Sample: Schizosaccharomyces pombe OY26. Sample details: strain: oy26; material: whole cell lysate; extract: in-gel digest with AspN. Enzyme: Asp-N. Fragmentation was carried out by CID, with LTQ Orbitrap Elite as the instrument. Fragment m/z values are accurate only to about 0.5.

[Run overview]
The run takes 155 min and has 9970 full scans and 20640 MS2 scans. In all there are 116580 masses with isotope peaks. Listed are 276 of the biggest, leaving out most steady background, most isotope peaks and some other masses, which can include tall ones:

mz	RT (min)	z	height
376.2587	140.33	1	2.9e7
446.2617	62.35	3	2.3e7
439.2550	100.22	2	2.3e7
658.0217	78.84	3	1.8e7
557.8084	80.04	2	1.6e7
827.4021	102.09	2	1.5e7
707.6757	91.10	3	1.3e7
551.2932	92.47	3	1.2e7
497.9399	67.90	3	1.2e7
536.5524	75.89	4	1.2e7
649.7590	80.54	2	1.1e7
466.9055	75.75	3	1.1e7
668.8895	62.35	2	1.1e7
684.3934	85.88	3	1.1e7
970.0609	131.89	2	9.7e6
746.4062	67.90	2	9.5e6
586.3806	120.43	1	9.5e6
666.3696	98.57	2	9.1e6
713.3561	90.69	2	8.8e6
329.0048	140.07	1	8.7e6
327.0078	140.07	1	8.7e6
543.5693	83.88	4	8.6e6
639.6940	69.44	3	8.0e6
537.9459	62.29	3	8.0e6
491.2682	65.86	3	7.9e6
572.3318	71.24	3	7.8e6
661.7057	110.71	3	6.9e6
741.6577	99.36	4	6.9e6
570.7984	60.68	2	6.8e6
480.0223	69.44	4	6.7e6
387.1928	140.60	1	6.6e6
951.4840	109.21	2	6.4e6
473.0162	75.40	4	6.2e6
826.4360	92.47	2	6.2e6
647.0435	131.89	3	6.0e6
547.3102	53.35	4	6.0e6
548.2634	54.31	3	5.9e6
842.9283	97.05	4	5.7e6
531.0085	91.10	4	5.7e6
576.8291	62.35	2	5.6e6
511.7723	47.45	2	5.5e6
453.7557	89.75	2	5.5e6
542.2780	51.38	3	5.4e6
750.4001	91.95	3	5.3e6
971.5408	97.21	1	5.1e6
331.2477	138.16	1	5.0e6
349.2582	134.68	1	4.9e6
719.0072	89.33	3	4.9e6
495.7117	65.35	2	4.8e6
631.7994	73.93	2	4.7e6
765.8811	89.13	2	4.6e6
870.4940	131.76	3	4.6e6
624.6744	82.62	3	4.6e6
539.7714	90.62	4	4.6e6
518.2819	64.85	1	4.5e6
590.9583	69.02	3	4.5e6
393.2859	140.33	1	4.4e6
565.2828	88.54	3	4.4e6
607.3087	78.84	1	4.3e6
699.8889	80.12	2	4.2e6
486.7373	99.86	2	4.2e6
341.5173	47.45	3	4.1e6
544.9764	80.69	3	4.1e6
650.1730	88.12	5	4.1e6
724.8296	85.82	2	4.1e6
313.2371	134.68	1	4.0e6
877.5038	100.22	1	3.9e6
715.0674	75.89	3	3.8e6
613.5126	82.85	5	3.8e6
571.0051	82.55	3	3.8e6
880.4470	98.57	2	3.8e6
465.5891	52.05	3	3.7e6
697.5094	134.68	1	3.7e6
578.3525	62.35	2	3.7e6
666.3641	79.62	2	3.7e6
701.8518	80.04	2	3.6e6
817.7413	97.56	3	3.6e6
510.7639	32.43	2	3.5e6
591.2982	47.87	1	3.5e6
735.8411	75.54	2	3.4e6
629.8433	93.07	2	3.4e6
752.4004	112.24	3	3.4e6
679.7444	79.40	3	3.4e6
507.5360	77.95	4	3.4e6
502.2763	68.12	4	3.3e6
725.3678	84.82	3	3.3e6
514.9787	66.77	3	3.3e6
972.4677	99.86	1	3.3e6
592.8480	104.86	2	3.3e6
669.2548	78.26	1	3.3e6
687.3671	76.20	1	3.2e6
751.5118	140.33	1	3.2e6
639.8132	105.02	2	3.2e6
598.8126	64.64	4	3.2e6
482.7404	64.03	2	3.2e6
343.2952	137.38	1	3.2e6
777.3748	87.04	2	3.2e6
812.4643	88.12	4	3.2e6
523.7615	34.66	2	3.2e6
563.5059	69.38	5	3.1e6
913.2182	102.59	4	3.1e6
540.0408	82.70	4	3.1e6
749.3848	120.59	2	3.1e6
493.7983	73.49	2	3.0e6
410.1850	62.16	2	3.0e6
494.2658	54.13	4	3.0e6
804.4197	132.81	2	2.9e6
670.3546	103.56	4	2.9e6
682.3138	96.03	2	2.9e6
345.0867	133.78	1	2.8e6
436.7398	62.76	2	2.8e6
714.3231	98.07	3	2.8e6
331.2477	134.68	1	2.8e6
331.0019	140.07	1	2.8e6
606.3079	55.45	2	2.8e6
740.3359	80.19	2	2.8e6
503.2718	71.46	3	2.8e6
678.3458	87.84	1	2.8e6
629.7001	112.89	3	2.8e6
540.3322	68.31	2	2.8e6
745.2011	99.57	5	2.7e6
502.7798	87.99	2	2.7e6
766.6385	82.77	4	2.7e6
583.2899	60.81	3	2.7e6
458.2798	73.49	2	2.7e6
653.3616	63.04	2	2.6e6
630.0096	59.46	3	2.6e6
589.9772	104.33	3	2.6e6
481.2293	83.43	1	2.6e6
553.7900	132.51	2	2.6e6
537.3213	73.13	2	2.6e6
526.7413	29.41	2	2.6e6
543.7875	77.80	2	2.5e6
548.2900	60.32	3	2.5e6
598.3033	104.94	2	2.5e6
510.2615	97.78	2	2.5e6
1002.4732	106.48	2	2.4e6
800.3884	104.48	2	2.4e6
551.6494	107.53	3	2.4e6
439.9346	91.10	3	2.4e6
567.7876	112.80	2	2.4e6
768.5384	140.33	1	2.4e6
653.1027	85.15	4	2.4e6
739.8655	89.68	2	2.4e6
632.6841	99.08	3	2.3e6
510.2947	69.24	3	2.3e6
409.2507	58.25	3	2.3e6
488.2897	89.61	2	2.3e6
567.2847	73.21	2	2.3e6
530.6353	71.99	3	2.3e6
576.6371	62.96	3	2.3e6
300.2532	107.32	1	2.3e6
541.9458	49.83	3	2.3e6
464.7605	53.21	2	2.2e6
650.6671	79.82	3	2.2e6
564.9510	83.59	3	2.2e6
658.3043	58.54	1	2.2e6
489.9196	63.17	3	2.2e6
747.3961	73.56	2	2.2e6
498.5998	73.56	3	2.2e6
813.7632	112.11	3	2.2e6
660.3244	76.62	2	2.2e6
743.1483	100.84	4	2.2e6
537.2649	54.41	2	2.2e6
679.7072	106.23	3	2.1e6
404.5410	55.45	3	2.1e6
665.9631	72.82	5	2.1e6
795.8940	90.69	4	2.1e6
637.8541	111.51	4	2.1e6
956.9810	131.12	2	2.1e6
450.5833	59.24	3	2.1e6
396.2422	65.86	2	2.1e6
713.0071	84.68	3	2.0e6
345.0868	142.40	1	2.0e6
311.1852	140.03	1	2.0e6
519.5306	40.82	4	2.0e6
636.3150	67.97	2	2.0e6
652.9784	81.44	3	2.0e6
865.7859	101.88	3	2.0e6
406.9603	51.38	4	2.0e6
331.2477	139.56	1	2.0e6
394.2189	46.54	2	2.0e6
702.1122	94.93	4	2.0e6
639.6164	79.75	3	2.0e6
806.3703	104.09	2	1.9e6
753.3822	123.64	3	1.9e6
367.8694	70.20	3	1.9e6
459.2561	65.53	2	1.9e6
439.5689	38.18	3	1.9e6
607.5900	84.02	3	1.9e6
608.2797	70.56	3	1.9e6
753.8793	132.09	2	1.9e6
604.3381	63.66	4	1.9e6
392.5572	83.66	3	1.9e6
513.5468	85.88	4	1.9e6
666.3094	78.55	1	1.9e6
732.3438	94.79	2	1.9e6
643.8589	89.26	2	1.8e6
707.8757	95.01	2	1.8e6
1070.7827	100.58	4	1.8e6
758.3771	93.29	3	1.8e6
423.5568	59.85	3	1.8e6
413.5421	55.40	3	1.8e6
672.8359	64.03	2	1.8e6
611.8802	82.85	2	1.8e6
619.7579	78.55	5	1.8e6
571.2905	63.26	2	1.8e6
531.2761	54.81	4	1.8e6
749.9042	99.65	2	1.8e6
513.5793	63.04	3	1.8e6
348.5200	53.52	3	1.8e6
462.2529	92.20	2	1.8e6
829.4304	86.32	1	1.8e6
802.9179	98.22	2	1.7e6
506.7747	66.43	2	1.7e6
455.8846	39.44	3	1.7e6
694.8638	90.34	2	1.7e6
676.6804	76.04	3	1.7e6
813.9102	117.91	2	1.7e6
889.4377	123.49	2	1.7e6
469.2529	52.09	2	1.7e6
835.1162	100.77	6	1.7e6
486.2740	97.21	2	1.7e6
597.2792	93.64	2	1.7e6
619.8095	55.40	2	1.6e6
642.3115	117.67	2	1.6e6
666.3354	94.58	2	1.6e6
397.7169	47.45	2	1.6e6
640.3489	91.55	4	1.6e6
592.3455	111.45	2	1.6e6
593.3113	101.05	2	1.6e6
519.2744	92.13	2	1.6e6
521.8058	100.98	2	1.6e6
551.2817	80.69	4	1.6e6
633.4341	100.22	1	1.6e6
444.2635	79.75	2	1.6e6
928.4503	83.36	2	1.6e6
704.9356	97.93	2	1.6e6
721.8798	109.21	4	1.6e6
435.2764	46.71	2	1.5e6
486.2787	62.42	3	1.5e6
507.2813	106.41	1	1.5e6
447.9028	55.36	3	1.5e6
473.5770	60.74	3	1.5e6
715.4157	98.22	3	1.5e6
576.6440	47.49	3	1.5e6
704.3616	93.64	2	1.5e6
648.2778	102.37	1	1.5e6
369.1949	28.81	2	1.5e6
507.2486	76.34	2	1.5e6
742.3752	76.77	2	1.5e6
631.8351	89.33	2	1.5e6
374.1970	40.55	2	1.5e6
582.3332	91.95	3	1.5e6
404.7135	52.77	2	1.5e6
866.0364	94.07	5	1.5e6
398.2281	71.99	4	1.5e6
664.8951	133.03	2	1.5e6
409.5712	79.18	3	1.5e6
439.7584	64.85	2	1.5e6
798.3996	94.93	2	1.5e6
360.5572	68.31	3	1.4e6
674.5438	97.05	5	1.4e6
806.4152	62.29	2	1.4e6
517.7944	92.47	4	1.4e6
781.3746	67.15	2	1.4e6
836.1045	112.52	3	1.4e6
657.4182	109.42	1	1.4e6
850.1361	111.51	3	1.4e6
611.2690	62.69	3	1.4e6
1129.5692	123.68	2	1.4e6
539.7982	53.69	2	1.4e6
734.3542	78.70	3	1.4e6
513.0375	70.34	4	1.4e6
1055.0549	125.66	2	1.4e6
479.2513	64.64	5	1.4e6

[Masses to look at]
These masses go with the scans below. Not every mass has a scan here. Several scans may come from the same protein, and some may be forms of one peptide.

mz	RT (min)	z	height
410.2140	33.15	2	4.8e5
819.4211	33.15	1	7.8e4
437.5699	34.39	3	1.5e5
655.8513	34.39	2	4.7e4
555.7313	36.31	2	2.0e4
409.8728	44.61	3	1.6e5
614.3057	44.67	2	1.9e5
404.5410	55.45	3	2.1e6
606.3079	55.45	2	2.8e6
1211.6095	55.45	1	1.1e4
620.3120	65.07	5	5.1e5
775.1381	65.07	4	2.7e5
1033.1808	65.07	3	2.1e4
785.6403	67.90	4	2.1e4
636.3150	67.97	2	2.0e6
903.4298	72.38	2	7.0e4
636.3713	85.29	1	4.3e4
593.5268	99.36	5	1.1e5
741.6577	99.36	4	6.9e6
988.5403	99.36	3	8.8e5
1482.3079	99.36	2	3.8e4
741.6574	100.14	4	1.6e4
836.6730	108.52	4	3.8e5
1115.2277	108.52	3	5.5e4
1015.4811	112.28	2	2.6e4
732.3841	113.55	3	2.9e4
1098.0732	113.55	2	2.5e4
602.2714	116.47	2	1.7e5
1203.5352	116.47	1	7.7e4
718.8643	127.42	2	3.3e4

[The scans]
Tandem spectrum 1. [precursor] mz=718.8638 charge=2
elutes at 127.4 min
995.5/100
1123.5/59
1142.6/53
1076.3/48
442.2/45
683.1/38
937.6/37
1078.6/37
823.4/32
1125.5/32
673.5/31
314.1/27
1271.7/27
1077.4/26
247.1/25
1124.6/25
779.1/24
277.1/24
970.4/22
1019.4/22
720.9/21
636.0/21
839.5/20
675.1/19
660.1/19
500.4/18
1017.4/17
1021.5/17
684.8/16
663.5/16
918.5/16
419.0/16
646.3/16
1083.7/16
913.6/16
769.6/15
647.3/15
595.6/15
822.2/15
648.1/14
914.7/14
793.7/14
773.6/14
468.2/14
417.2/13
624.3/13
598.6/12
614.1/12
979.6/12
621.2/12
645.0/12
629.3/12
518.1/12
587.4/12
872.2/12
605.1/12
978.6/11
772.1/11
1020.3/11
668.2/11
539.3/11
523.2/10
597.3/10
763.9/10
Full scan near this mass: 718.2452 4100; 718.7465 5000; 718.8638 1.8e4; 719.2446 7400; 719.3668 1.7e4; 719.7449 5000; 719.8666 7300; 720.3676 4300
Candidates:
1. TIVWNGPAGVFEF 0.99
Source protein: Phosphoglycerate kinase (pgk1, O60101)
Ions assigned: 277.1 -> y2-H2O, 314.1 -> b3, 442.2 -> y3, 500.4 -> b4, 597.3 -> b5-NH3, 823.4 -> y8, 839.5 -> b8, 937.6 -> y9, 978.6 -> b10-NH3, 995.5 -> b10, 1123.5 -> y10, 1142.6 -> b11, 1271.7 -> b12

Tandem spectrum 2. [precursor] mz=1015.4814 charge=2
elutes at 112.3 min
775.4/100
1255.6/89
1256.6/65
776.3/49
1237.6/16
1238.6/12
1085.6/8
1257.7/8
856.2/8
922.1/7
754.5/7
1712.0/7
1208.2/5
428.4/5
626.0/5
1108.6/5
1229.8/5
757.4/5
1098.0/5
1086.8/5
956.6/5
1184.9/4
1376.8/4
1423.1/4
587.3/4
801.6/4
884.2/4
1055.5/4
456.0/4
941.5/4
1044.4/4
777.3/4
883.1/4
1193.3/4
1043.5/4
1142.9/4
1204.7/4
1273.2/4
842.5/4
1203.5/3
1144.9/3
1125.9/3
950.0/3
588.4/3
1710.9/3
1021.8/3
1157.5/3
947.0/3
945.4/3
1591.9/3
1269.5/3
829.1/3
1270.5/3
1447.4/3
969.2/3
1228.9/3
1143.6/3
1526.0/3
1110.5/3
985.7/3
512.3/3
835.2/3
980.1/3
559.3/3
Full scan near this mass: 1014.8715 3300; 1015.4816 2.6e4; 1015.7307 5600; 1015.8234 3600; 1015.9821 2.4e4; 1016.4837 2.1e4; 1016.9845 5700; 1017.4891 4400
Candidates: no reliable match

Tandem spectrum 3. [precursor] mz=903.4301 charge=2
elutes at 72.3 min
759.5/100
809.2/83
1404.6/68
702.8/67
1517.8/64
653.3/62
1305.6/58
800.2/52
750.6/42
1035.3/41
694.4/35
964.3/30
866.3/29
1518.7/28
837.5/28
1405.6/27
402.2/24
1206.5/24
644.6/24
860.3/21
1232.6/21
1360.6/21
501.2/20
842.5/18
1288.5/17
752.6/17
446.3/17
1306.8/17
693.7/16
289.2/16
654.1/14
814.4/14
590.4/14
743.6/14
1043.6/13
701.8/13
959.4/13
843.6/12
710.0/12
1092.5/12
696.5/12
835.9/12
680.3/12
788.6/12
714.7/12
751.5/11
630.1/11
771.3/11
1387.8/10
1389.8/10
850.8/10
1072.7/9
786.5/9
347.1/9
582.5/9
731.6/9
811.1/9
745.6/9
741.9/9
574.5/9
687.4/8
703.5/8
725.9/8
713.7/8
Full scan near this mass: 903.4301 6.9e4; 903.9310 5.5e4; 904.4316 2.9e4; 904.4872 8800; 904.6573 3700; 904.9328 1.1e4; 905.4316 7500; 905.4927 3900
Candidates:
1. DAC(cam)VKTC(cam)EAGNVVIVGGG 0.99
Source protein: Phosphoglycerate kinase (pgk1, O60101)
Ions assigned: 289.2 -> y4, 347.1 -> b3, 402.2 -> y5, 446.3 -> b4, 501.2 -> y6, 574.5 -> b5, 653.3 -> b12++, 696.5 -> y8-H2O, 702.8 -> b13++, 759.5 -> b14++, 771.3 -> y9, 809.2 -> b15++, 842.5 -> y10, 843.6 -> y10 isotope, 964.3 -> b8, 1035.3 -> b9, 1092.5 -> b10, 1206.5 -> b11, 1232.6 -> y13, 1288.5 -> b12-NH3, 1305.6 -> b12, 1306.8 -> b12 isotope, 1360.6 -> y14, 1404.6 -> b13, 1405.6 -> b13 isotope, 1517.8 -> b14, 1518.7 -> b14 isotope

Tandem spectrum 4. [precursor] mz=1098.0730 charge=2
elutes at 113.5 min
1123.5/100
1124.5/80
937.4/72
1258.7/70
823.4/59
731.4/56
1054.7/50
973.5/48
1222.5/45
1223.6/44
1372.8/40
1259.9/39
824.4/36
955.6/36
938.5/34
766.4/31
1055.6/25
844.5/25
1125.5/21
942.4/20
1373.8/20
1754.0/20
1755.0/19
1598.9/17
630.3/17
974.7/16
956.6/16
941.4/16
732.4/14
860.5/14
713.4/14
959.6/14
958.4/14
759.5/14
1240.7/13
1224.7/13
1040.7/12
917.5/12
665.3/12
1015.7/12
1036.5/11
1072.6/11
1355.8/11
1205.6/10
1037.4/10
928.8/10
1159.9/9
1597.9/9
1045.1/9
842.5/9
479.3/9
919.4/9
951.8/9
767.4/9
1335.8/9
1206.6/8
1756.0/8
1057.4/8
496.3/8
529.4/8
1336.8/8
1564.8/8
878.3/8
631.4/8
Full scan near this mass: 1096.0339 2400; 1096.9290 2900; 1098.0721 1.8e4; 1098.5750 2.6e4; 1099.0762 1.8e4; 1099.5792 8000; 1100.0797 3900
Relative to scan 1, this peptide measures about 758.42 Da heavier. Shared peaks include that scan's y8, y9 and y10. Shifted by that mass: that scan's b3 to 1072.6 (b10 here), b4 to 1258.7 (b11 here), b8 to 1597.9 (b15 here), b10 to 1754.0 (b17 here).
Candidates:
1. EVITTSKTIVWNGPAGVFEF 0.99
Source protein: Phosphoglycerate kinase (pgk1, O60101)
Ions assigned: 731.4 -> a7, 759.5 -> b7, 766.4 -> y7, 767.4 -> y7 isotope, 823.4 -> y8, 824.4 -> y8 isotope, 842.5 -> b8-H2O, 860.5 -> b8, 937.4 -> y9, 938.5 -> y9 isotope, 955.6 -> b9-H2O, 973.5 -> b9, 974.7 -> b9 isotope, 1015.7 -> b19++, 1054.7 -> b10-H2O, 1072.6 -> b10, 1123.5 -> y10, 1124.5 -> y10 isotope, 1205.6 -> y11-NH3, 1206.6 -> y11-NH3 isotope, 1222.5 -> y11, 1240.7 -> b11-H2O, 1258.7 -> b11, 1259.9 -> b11 isotope, 1335.8 -> y12, 1336.8 -> y12 isotope, 1355.8 -> b12-NH3, 1372.8 -> b12, 1373.8 -> b12 isotope, 1564.8 -> y14, 1597.9 -> b15, 1754.0 -> b17, 1755.0 -> b17 isotope

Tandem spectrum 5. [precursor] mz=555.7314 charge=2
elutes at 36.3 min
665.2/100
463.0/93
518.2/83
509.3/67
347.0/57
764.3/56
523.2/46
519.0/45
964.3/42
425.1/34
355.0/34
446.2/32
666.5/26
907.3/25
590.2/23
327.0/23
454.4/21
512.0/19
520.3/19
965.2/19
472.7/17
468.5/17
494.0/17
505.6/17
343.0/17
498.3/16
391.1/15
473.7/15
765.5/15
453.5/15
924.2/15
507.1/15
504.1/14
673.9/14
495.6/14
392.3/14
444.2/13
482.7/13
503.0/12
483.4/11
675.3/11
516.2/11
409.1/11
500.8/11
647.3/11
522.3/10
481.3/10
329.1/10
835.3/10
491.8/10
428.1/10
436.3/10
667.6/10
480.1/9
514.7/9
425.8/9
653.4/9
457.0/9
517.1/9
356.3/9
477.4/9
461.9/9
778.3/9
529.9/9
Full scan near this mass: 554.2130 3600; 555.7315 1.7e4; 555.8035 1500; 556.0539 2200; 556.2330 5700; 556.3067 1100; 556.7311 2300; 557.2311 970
Against scan 3, this peptide measures about 695.40 Da lighter. Recurring here: scan 3's b3, b4 and b8. Moved by the same mass: scan 3's y14 to 665.2 (y6 here).
Candidates:
1. DAC(cam)VKTC(cam)EAG 0.99
Source protein: Phosphoglycerate kinase (pgk1, O60101)
Ions assigned: 329.1 -> b3-H2O, 347.0 -> b3, 428.1 -> b4-H2O, 446.2 -> b4, 463.0 -> y8++, 498.3 -> y9++, 518.2 -> b9++, 665.2 -> y6, 675.3 -> b6, 764.3 -> y7, 765.5 -> y7 isotope, 835.3 -> b7, 924.2 -> y8, 964.3 -> b8, 965.2 -> b8 isotope

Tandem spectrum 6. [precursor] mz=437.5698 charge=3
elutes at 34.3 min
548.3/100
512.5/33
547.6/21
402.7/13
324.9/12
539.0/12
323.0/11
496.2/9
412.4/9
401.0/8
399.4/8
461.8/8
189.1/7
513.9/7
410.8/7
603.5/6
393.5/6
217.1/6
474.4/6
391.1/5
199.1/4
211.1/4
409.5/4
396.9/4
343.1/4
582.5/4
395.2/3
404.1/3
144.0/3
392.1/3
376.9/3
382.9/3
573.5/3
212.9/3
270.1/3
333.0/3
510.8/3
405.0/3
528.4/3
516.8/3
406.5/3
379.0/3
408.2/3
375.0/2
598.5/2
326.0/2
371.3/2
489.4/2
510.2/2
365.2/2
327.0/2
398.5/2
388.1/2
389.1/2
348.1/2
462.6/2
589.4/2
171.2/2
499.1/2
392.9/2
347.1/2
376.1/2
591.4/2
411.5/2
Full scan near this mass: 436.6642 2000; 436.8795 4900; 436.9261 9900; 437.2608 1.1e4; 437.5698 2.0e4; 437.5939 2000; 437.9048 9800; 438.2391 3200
Candidates:
1. DTATVAKKYGKE 0.99
Source protein: Phosphoglycerate kinase (pgk1, O60101)
Ions assigned: 217.1 -> b2, 412.4 -> y7++, 496.2 -> y4, 512.5 -> y9++, 539.0 -> y10-H2O++, 547.6 -> y10++

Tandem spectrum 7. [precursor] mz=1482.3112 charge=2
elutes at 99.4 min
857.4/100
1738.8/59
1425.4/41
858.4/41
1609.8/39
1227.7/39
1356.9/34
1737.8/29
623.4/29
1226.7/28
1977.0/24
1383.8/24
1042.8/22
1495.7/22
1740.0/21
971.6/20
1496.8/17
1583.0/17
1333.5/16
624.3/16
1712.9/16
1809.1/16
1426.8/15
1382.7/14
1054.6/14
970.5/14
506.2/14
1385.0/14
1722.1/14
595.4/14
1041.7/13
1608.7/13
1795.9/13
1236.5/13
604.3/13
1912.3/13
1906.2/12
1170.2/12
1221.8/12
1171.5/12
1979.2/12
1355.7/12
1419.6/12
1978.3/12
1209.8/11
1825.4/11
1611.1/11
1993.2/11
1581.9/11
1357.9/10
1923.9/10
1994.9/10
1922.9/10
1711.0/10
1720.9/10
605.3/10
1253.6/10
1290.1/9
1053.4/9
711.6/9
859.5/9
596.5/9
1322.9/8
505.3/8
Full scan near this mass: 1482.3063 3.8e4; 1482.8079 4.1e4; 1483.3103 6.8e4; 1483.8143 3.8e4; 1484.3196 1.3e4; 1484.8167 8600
Candidates:
1. DALSHVSTGGGASLELLEGKALPGVVALSSK 0.90
Source protein: Phosphoglycerate kinase (pgk1, O60101)
Ions assigned: 505.3 -> y5, 506.2 -> b5-H2O, 595.4 -> a6, 604.3 -> y6, 623.4 -> b6, 857.4 -> y9, 858.4 -> y9 isotope, 970.5 -> y10, 1041.7 -> y11, 1053.4 -> b12, 1226.7 -> y13, 1253.6 -> b14, 1355.7 -> y14, 1356.9 -> b29-H2O++, 1382.7 -> b15, 1495.7 -> b16, 1496.8 -> b16 isotope, 1581.9 -> y16, 1608.7 -> b17, 1711.0 -> y17, 1737.8 -> b18, 1922.9 -> b20, 1923.9 -> b20 isotope, 1977.0 -> b21-NH3

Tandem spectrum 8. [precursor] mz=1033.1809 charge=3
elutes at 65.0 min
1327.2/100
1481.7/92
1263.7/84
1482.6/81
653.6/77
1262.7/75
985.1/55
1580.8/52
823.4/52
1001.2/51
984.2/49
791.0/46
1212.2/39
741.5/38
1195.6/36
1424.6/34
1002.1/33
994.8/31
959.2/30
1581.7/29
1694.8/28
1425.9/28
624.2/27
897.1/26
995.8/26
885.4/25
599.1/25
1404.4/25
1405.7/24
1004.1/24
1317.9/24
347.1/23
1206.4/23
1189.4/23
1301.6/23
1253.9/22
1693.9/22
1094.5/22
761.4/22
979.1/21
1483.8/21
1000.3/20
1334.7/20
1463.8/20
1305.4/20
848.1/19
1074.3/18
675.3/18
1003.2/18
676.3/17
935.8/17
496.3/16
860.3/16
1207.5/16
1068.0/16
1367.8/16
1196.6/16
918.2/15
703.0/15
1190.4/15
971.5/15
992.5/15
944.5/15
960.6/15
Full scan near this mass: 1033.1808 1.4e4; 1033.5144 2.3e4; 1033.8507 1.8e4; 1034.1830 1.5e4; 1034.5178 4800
Against scan 3, the neutral mass is about 1291.68 Da heavier. The peaks in common include that scan's b3, b11, b12, b12++, b13 and b13++. Shifted by that mass: scan 3's y4 to 1580.8 (y16 here), y5 to 1693.9 (y17 here).
Candidates:
1. DAC(cam)VKTC(cam)EAGNVVIVGGGDTATVAKKYGKE 0.99
Source protein: Phosphoglycerate kinase (pgk1, O60101)
Ions assigned: 347.1 -> b3, 496.3 -> y4, 624.2 -> y5, 653.6 -> b12++, 675.3 -> b6, 703.0 -> b13++, 741.5 -> y15++, 791.0 -> y16++, 823.4 -> y7, 885.4 -> b18-H2O++, 897.1 -> y18++, 984.2 -> b29+++, 994.8 -> y29+++, 1068.0 -> y22++, 1074.3 -> b10-H2O, 1094.5 -> y10, 1189.4 -> b11-NH3, 1190.4 -> b11-NH3 isotope, 1195.6 -> y11, 1196.6 -> y11 isotope, 1206.4 -> b11, 1207.5 -> b11 isotope, 1212.2 -> y24++, 1262.7 -> y25++, 1301.6 -> b26++, 1305.4 -> b12, 1327.2 -> y26++, 1367.8 -> y13 or y27-NH3++, 1404.4 -> b13, 1424.6 -> y14, 1481.7 -> y15, 1482.6 -> y15 isotope, 1580.8 -> y16, 1581.7 -> y16 isotope, 1693.9 -> y17, 1694.8 -> y17 isotope

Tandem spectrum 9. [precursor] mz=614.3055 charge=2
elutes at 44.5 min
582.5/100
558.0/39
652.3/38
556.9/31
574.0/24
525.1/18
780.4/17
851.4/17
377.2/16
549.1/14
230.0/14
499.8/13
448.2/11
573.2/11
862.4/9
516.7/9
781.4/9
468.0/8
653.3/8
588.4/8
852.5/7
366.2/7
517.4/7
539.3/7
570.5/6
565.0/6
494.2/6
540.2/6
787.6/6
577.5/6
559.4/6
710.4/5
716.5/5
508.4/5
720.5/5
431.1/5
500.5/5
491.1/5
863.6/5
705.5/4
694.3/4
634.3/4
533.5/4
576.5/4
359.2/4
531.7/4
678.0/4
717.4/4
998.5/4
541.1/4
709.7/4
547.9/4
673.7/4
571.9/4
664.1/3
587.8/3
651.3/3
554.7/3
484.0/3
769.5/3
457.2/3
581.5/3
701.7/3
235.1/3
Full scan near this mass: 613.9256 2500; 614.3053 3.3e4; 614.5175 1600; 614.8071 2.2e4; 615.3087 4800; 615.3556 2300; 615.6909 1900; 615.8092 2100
Candidates:
1. DNFAKGTKSM(ox)L 0.99
Source protein: Phosphoglycerate kinase (pgk1, O60101)
Ions assigned: 230.0 -> b2, 359.2 -> b3-H2O, 366.2 -> y3, 377.2 -> b3, 431.1 -> b4-NH3, 448.2 -> b4, 494.2 -> y4, 499.8 -> y9++, 556.9 -> y10++, 634.3 -> y6-H2O, 652.3 -> y6, 653.3 -> y6 isotope, 780.4 -> y7, 781.4 -> y7 isotope, 851.4 -> y8, 852.5 -> y8 isotope, 862.4 -> b8, 998.5 -> y9

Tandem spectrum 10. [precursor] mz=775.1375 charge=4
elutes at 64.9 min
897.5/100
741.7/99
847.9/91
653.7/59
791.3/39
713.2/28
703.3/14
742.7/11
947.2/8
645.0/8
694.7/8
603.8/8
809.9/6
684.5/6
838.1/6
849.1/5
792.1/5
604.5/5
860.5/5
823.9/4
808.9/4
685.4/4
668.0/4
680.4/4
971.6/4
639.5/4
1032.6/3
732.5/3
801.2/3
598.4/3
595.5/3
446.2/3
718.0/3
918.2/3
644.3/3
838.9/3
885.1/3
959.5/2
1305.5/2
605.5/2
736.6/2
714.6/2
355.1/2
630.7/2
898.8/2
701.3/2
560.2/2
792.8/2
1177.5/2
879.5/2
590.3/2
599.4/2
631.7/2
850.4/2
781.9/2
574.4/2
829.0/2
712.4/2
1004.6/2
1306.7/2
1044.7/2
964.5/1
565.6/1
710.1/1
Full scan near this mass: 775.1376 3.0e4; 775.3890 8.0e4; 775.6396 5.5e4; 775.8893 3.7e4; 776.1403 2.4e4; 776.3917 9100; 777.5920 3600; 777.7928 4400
The same neutral mass as scan 8, at another charge and at about the same time. Recurring here: that scan's b12, b12++, b13++, y15++ and y16++.
Candidates:
1. DAC(cam)VKTC(cam)EAGNVVIVGGGDTATVAKKYGKE 0.90
Source protein: Phosphoglycerate kinase (pgk1, O60101)
Ions assigned: 446.2 -> b4, 603.8 -> b11++, 653.7 -> b12++, 684.5 -> y13++, 703.3 -> b13++, 713.2 -> y14++, 741.7 -> y15++, 791.3 -> y16++, 847.9 -> y17++, 1305.5 -> b12, 1306.7 -> b12 isotope

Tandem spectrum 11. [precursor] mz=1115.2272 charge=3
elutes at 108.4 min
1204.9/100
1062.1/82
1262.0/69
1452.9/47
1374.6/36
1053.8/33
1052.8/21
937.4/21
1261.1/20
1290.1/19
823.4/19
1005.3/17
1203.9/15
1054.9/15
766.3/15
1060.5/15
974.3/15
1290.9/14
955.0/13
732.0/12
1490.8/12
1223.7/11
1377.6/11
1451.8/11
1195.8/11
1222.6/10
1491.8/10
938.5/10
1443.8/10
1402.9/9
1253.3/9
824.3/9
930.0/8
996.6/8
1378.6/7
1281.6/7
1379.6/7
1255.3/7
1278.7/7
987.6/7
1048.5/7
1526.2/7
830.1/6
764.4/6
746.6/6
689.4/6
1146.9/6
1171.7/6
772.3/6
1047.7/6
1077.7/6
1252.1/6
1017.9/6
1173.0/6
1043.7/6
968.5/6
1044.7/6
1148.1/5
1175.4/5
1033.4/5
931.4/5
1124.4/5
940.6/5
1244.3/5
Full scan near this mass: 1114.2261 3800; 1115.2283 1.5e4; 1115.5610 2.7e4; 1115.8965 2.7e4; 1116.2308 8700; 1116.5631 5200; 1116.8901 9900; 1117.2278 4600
Against scan 4, the neutral mass is about 1148.53 Da heavier. The peaks in common include that scan's y7, y8, y9 and y11.
Candidates:
1. DC(cam)GPKSSAKFAEVITTSKTIVWNGPAGVFEF 0.90
Source protein: Phosphoglycerate kinase (pgk1, O60101)
Ions assigned: 689.4 -> b13++, 766.3 -> y7, 823.4 -> y8, 824.3 -> y8 isotope, 931.4 -> b9, 937.4 -> y9, 938.5 -> y9 isotope, 1005.3 -> b19++, 1060.5 -> b10-H2O or b30+++, 1222.6 -> y11, 1261.1 -> b23++, 1278.7 -> b12, 1290.1 -> b24++, 1377.6 -> b13, 1378.6 -> b13 isotope, 1451.8 -> b28++, 1490.8 -> b14, 1491.8 -> b14 isotope

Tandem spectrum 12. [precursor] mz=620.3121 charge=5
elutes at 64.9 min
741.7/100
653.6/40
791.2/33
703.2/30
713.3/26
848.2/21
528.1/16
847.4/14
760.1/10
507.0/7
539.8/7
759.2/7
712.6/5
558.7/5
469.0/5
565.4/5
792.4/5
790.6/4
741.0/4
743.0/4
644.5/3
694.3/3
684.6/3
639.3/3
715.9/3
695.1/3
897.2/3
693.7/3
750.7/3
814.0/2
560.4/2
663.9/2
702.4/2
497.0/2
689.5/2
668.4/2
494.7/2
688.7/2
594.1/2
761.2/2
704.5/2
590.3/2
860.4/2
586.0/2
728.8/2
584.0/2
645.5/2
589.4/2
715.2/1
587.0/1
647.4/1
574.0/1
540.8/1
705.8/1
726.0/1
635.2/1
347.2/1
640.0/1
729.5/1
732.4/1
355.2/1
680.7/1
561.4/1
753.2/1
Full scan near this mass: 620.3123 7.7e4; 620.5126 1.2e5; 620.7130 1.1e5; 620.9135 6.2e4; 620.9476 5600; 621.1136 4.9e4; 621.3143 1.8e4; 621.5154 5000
Same neutral mass as scan 10, in a different charge state and at about the same time. The peaks in common include that scan's b12++, b13++, y14++, y15++, y16++ and y17++.
Candidates:
1. DAC(cam)VKTC(cam)EAGNVVIVGGGDTATVAKKYGKE 0.90
Source protein: Phosphoglycerate kinase (pgk1, O60101)
Ions assigned: 653.6 -> b12++, 703.2 -> b13++, 713.3 -> y14++, 741.7 -> y15++, 791.2 -> y16++, 847.4 -> y17++, 897.2 -> y18++

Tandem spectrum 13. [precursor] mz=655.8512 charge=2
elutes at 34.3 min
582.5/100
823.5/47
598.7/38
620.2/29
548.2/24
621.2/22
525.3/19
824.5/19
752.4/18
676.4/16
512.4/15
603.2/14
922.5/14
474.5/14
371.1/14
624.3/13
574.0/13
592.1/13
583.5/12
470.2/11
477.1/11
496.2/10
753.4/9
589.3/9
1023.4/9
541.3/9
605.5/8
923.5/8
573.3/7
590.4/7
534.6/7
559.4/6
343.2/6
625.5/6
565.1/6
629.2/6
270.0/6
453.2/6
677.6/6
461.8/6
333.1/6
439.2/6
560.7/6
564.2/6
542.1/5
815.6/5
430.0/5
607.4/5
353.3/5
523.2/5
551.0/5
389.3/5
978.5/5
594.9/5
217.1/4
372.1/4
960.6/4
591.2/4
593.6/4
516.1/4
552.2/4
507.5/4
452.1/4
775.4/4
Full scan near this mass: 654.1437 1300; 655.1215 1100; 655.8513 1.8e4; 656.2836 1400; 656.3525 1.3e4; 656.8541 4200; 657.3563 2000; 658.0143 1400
Same neutral mass as scan 6, in a different charge state and at about the same time. The peaks in common include scan 6's b2, y4 and y9++.
Candidates:
1. DTATVAKKYGKE 0.99
Source protein: Phosphoglycerate kinase (pgk1, O60101)
Ions assigned: 217.1 -> b2, 270.0 -> b3-H2O, 333.1 -> y3, 371.1 -> b4-H2O, 389.3 -> b4, 461.8 -> y8++, 470.2 -> b5-H2O, 496.2 -> y4, 512.4 -> y9++, 541.3 -> b6-H2O, 582.5 -> b11++, 589.3 -> y11-H2O++, 598.7 -> y11++, 607.4 -> y5-NH3, 624.3 -> y5, 625.5 -> y5 isotope, 752.4 -> y6, 753.4 -> y6 isotope, 815.6 -> b8, 823.5 -> y7, 824.5 -> y7 isotope, 922.5 -> y8, 923.5 -> y8 isotope, 960.6 -> b9-H2O, 978.5 -> b9, 1023.4 -> y9

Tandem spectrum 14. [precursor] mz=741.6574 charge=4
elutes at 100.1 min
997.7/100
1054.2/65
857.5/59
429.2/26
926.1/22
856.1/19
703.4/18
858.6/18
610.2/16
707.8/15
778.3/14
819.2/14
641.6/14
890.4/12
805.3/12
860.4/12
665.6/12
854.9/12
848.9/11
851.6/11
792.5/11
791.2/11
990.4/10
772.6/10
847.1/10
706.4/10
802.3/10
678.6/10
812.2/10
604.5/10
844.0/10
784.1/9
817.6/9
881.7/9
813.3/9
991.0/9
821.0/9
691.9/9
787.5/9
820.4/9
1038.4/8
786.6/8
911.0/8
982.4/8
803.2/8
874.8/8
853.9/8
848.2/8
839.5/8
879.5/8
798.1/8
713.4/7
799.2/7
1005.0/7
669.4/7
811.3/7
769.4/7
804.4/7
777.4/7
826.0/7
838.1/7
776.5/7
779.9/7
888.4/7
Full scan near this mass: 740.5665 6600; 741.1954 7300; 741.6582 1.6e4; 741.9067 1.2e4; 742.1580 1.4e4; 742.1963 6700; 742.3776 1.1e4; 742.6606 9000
Candidates:
1. DALSHVSTGGGASLELLEGKALPGVVALSSK 0.99
Source protein: Phosphoglycerate kinase (pgk1, O60101)
Ions assigned: 604.5 -> y6, 678.6 -> y14++, 691.9 -> b15++, 703.4 -> y7, 805.3 -> b17++, 811.3 -> b8, 839.5 -> y9-H2O, 856.1 -> y17++, 857.5 -> y9, 858.6 -> y9 isotope, 982.4 -> b11, 997.7 -> b21++, 1054.2 -> b22++

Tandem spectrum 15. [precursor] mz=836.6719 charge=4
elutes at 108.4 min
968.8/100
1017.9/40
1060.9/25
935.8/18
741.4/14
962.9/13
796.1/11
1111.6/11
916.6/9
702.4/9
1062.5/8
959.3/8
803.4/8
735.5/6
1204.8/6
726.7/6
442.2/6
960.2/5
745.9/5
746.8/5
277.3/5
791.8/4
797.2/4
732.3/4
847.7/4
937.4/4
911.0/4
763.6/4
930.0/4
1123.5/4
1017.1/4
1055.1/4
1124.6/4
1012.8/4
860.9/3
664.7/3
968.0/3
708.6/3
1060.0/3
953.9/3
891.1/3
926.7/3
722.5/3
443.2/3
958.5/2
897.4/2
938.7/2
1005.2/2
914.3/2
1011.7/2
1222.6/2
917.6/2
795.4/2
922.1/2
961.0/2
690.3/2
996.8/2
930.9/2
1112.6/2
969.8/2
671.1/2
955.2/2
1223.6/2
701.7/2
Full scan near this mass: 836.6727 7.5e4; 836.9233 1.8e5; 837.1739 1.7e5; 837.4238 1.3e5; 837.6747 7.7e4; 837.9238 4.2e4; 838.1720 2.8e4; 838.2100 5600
The same neutral mass as scan 11, at another charge and at about the same time. Recurring here: scan 11's b19++, y9 and y11.
Candidates:
1. DC(cam)GPKSSAKFAEVITTSKTIVWNGPAGVFEF 0.90
Source protein: Phosphoglycerate kinase (pgk1, O60101)
Ions assigned: 442.2 -> y3, 702.4 -> b20-H2O+++ or b20-NH3+++, 732.3 -> b7, 741.4 -> b21+++, 796.1 -> b15++, 803.4 -> b8, 916.6 -> b26+++, 937.4 -> y9, 1005.2 -> b19++, 1123.5 -> y10, 1222.6 -> y11, 1223.6 -> y11 isotope

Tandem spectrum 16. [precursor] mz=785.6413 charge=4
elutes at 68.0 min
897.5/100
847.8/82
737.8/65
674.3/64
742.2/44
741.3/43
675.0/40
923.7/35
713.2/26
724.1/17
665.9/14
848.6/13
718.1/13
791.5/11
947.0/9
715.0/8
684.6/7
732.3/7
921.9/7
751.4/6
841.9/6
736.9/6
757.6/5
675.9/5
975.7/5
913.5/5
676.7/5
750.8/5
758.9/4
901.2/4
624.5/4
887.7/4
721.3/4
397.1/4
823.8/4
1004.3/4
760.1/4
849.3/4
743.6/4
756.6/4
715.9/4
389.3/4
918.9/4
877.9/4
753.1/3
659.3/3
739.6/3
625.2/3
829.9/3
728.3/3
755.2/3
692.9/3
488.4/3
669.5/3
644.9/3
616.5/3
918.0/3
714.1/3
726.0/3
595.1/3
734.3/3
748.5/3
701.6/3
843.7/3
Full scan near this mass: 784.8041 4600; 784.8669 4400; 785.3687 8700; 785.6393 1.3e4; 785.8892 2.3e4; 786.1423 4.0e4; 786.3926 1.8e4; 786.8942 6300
Candidates:
1. (ac)-DAC(cam)VKTC(cam)EAGNVVIVGGGDTATVAKKYGKE 0.35
2. anything else 0.65
Source protein: Phosphoglycerate kinase (pgk1, O60101), if the peptide is right
Ions assigned: 674.3 -> b12++, 713.2 -> y14++, 715.0 -> b13-H2O++, 724.1 -> b13++, 741.3 -> y15++, 847.8 -> y17++, 947.0 -> y19++

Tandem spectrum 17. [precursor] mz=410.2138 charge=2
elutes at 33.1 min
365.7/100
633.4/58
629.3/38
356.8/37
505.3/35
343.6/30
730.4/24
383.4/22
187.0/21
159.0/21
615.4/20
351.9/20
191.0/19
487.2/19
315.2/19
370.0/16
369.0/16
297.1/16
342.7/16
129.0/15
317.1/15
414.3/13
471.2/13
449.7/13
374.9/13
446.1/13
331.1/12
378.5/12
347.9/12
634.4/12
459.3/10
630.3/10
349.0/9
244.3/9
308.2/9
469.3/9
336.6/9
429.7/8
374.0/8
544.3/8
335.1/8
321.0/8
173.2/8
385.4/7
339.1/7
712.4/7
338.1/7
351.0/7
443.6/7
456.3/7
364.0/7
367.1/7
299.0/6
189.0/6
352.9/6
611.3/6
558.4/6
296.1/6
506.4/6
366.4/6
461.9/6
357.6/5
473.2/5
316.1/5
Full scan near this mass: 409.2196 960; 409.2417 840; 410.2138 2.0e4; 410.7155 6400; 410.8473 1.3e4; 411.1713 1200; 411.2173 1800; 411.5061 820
Candidates:
1. DAKVGSATA 0.99
Source protein: Phosphoglycerate kinase (pgk1, O60101)
Ions assigned: 159.0 -> a2, 173.2 -> y2-H2O, 187.0 -> b2, 191.0 -> y2, 297.1 -> b3-H2O, 315.2 -> b3, 331.1 -> y4-H2O, 365.7 -> b8++, 414.3 -> b4, 471.2 -> b5, 487.2 -> y6-H2O, 505.3 -> y6, 506.4 -> y6 isotope, 558.4 -> b6, 611.3 -> b7-H2O, 629.3 -> b7, 630.3 -> b7 isotope, 633.4 -> y7, 634.4 -> y7 isotope, 712.4 -> b8-H2O, 730.4 -> b8

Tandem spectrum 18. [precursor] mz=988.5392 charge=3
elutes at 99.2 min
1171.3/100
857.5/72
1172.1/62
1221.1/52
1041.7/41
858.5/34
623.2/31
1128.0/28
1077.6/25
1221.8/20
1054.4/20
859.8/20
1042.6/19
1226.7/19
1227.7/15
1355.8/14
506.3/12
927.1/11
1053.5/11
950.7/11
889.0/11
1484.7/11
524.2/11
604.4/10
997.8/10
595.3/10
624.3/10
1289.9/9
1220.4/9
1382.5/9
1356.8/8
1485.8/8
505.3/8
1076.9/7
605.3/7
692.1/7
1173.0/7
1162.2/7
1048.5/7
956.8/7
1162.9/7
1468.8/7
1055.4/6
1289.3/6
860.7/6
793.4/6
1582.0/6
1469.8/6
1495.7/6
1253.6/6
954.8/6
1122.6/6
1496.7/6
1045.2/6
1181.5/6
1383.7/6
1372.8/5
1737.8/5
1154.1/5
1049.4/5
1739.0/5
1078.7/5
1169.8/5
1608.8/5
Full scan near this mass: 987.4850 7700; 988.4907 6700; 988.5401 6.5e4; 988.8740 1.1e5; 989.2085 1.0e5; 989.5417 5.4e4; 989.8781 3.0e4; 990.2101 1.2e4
The same neutral mass as scan 14, in a different charge state. Recurring here: that scan's b21++, b22++, y6 and y9.
Candidates:
1. DALSHVSTGGGASLELLEGKALPGVVALSSK 0.99
Source protein: Phosphoglycerate kinase (pgk1, O60101)
Ions assigned: 505.3 -> y5, 506.3 -> b5-H2O, 524.2 -> b5, 595.3 -> a6, 604.4 -> y6, 623.2 -> b6, 624.3 -> b6 isotope, 793.4 -> b8-H2O, 857.5 -> y9, 858.5 -> y9 isotope, 859.8 -> y27+++, 889.0 -> b19-H2O++ or y28+++, 997.8 -> b21++, 1041.7 -> y11, 1042.6 -> y11 isotope, 1045.2 -> b22-H2O++, 1048.5 -> y22++, 1053.5 -> b12, 1054.4 -> b22++, 1077.6 -> y23++, 1128.0 -> y24++, 1162.2 -> y25-H2O++, 1169.8 -> y12, 1171.3 -> y25++, 1221.1 -> y26++ or b26-H2O++, 1226.7 -> y13, 1227.7 -> y13 isotope, 1253.6 -> b14, 1289.3 -> y27++, 1355.8 -> y14, 1382.5 -> b15, 1383.7 -> b15 isotope, 1468.8 -> y15, 1469.8 -> y15 isotope, 1495.7 -> b16, 1496.7 -> b16 isotope, 1582.0 -> y16, 1608.8 -> b17, 1737.8 -> b18, 1739.0 -> b18 isotope

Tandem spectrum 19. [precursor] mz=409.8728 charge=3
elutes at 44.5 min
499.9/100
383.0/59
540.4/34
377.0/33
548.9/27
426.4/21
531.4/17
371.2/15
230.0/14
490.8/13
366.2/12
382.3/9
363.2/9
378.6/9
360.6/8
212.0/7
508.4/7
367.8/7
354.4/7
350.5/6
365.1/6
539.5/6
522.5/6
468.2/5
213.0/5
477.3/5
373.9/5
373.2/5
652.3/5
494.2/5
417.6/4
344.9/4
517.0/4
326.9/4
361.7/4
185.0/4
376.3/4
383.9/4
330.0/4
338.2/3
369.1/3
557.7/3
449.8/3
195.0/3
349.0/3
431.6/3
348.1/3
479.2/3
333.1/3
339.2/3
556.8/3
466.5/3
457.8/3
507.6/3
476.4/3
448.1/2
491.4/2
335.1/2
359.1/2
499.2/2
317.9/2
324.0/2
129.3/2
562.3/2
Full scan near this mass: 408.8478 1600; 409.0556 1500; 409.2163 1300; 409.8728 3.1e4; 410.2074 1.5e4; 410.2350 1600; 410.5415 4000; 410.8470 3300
The same neutral mass as scan 9, in a different charge state and at about the same time. Recurring here: scan 9's b2, b3, b4, y3, y4, y6 and y9++.
Candidates:
1. DNFAKGTKSM(ox)L 0.99
Source protein: Phosphoglycerate kinase (pgk1, O60101)
Ions assigned: 230.0 -> b2, 366.2 -> y3, 377.0 -> b3, 426.4 -> y8++, 448.1 -> b4, 490.8 -> y9-H2O++, 494.2 -> y4, 499.9 -> y9++, 548.9 -> b10++, 652.3 -> y6

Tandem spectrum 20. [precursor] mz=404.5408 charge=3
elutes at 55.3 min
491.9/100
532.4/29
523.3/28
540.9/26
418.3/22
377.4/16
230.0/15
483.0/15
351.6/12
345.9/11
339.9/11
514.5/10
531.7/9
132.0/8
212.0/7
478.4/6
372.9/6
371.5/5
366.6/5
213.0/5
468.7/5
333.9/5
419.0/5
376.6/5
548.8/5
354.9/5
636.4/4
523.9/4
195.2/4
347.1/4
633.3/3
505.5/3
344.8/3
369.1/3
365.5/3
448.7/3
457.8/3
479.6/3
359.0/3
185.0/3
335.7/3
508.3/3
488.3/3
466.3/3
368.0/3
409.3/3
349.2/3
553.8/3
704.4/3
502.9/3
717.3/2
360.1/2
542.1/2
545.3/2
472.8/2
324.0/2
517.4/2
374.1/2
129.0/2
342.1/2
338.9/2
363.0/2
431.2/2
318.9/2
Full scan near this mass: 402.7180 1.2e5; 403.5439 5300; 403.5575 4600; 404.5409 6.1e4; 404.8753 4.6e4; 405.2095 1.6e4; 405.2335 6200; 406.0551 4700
Compared with scan 9, the neutral mass is about 16.00 Da lighter. Recurring here: that scan's b2 and b3. Moved by the same mass, divided by the ion's charge: that scan's y4 to 478.4, y6 to 636.4, y9++ to 491.9.
Candidates:
1. DNFAKGTKSML 0.99
Source protein: Phosphoglycerate kinase (pgk1, O60101)
Ions assigned: 230.0 -> b2, 377.4 -> b3, 418.3 -> y8++, 478.4 -> y4, 483.0 -> y9-H2O++, 491.9 -> y9++, 540.9 -> b10++, 633.3 -> b6, 636.4 -> y6

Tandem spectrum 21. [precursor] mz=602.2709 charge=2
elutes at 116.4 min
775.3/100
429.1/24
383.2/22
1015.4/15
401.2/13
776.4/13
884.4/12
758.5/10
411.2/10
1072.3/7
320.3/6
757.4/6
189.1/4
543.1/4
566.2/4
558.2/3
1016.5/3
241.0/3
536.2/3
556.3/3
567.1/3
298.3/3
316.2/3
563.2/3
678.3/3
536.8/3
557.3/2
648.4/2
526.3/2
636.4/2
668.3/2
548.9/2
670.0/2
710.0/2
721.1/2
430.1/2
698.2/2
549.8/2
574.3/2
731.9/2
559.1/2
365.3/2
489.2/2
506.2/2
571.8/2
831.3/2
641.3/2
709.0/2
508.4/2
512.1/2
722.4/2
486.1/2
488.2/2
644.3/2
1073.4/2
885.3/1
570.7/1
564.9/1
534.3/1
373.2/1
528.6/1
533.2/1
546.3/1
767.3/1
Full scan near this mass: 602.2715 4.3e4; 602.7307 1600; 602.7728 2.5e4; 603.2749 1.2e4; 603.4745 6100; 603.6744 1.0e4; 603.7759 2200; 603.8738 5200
Candidates:
1. EEGIPDGWMGL 0.99
Source protein: Phosphoglycerate kinase (pgk1, O60101)
Ions assigned: 189.1 -> y2, 241.0 -> b2-H2O, 316.2 -> b3, 320.3 -> y3, 401.2 -> a4, 411.2 -> b4-H2O, 429.1 -> b4, 430.1 -> b4 isotope, 526.3 -> b5, 563.2 -> y5, 641.3 -> b6, 678.3 -> y6, 698.2 -> b7, 757.4 -> y7-H2O, 775.3 -> y7, 776.4 -> y7 isotope, 884.4 -> b8, 885.3 -> b8 isotope, 1015.4 -> b9, 1016.5 -> b9 isotope, 1072.3 -> b10, 1073.4 -> b10 isotope

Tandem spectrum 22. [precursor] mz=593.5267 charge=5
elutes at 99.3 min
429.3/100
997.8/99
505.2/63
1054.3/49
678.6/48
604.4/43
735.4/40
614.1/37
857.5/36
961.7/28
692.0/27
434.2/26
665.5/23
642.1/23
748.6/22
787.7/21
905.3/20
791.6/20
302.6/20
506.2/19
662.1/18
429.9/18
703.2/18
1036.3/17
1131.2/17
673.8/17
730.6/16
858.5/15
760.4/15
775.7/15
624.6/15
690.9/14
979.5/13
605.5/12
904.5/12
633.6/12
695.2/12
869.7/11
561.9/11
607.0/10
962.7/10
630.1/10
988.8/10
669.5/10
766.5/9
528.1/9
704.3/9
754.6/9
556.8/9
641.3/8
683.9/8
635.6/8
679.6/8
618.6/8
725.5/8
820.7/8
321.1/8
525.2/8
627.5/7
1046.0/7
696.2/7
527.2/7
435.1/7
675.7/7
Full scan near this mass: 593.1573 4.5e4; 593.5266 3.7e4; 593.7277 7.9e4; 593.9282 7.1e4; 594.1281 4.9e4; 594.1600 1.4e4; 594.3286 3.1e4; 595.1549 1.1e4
Same neutral mass as scan 18, in a different charge state and at about the same time. Recurring here: scan 18's b21++, b22++, y5, y6 and y9.
Candidates:
1. DALSHVSTGGGASLELLEGKALPGVVALSSK 0.99
Source protein: Phosphoglycerate kinase (pgk1, O60101)
Ions assigned: 302.6 -> y6++, 321.1 -> y3, 429.3 -> y9++, 434.2 -> y4, 435.1 -> y4 isotope, 505.2 -> y5, 527.2 -> b12++, 604.4 -> y6, 605.5 -> y6 isotope, 614.1 -> y13++, 627.5 -> b14++, 678.6 -> y14++, 692.0 -> b15++, 735.4 -> y15++ or b23+++, 760.4 -> y8, 791.6 -> y16++, 820.7 -> b26+++, 857.5 -> y9, 858.5 -> y9 isotope, 869.7 -> b18++, 997.8 -> b21++, 1054.3 -> b22++, 1131.2 -> b24++

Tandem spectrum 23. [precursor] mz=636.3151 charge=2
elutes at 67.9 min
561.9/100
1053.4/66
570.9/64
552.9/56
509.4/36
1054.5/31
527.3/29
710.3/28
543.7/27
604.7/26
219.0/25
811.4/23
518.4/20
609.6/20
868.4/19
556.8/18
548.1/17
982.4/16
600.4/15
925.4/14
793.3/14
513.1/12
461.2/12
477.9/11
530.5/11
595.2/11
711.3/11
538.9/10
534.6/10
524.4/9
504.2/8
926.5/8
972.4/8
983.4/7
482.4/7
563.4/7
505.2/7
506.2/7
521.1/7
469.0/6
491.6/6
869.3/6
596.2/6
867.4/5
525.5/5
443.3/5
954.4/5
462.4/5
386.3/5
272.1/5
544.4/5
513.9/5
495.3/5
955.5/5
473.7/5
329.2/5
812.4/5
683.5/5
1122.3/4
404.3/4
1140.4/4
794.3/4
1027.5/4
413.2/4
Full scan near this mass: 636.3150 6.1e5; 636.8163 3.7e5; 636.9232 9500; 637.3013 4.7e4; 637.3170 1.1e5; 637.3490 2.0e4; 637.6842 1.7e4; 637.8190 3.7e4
Candidates:
1. DALSHVSTGGGASL 0.99
Source protein: Phosphoglycerate kinase (pgk1, O60101)
Ions assigned: 219.0 -> y2, 329.2 -> y4-H2O, 461.2 -> y6, 462.4 -> y6 isotope, 477.9 -> y11-H2O++, 524.4 -> b5, 527.3 -> b12++, 570.9 -> b13++, 595.2 -> a6, 710.3 -> b7, 711.3 -> b7 isotope, 793.3 -> b8-H2O, 794.3 -> b8-H2O isotope, 811.4 -> b8, 812.4 -> b8 isotope, 867.4 -> y10-H2O, 868.4 -> b9, 869.3 -> b9 isotope, 925.4 -> b10, 926.5 -> b10 isotope, 972.4 -> y11, 982.4 -> b11, 983.4 -> b11 isotope, 1053.4 -> b12, 1054.5 -> b12 isotope, 1140.4 -> b13

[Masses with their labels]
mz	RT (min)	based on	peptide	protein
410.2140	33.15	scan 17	DAKVGSATA	pgk1
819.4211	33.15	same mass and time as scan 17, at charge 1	DAKVGSATA	pgk1
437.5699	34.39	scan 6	DTATVAKKYGKE	pgk1
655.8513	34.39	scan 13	DTATVAKKYGKE	pgk1
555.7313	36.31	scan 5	DAC(cam)VKTC(cam)EAG	pgk1
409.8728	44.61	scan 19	DNFAKGTKSM(ox)L	pgk1
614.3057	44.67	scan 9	DNFAKGTKSM(ox)L	pgk1
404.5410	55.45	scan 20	DNFAKGTKSML	pgk1
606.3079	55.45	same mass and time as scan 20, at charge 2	DNFAKGTKSML	pgk1
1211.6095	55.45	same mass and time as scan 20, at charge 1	DNFAKGTKSML	pgk1
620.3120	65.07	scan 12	DAC(cam)VKTC(cam)EAGNVVIVGGGDTATVAKKYGKE	pgk1
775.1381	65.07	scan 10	DAC(cam)VKTC(cam)EAGNVVIVGGGDTATVAKKYGKE	pgk1
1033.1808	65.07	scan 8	DAC(cam)VKTC(cam)EAGNVVIVGGGDTATVAKKYGKE	pgk1
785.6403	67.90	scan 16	(ac)-DAC(cam)VKTC(cam)EAGNVVIVGGGDTATVAKKYGKE (only a guess)	pgk1, if the peptide is right
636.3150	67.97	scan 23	DALSHVSTGGGASL	pgk1
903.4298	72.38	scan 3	DAC(cam)VKTC(cam)EAGNVVIVGGG	pgk1
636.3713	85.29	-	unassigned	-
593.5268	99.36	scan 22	DALSHVSTGGGASLELLEGKALPGVVALSSK	pgk1
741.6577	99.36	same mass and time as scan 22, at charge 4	DALSHVSTGGGASLELLEGKALPGVVALSSK	pgk1
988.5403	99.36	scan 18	DALSHVSTGGGASLELLEGKALPGVVALSSK	pgk1
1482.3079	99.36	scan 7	DALSHVSTGGGASLELLEGKALPGVVALSSK	pgk1
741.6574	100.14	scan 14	DALSHVSTGGGASLELLEGKALPGVVALSSK	pgk1
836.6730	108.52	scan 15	DC(cam)GPKSSAKFAEVITTSKTIVWNGPAGVFEF	pgk1
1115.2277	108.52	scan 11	DC(cam)GPKSSAKFAEVITTSKTIVWNGPAGVFEF	pgk1
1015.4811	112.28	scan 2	unassigned	-
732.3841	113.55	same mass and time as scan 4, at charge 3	EVITTSKTIVWNGPAGVFEF	pgk1
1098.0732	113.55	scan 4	EVITTSKTIVWNGPAGVFEF	pgk1
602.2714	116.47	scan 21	EEGIPDGWMGL	pgk1
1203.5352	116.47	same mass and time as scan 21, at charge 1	EEGIPDGWMGL	pgk1
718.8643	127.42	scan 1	TIVWNGPAGVFEF	pgk1

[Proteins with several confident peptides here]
- Scans 1, 3, 4, 5, 6, 7, 8, 9, 10, 11, 12, 13, 14, 15, 17, 18, 19, 20, 21, 22 and 23: 12 peptides of Phosphoglycerate kinase (pgk1, O60101). These scans cover residues 292-414 of its 414 residues. Scan 16 may belong here too.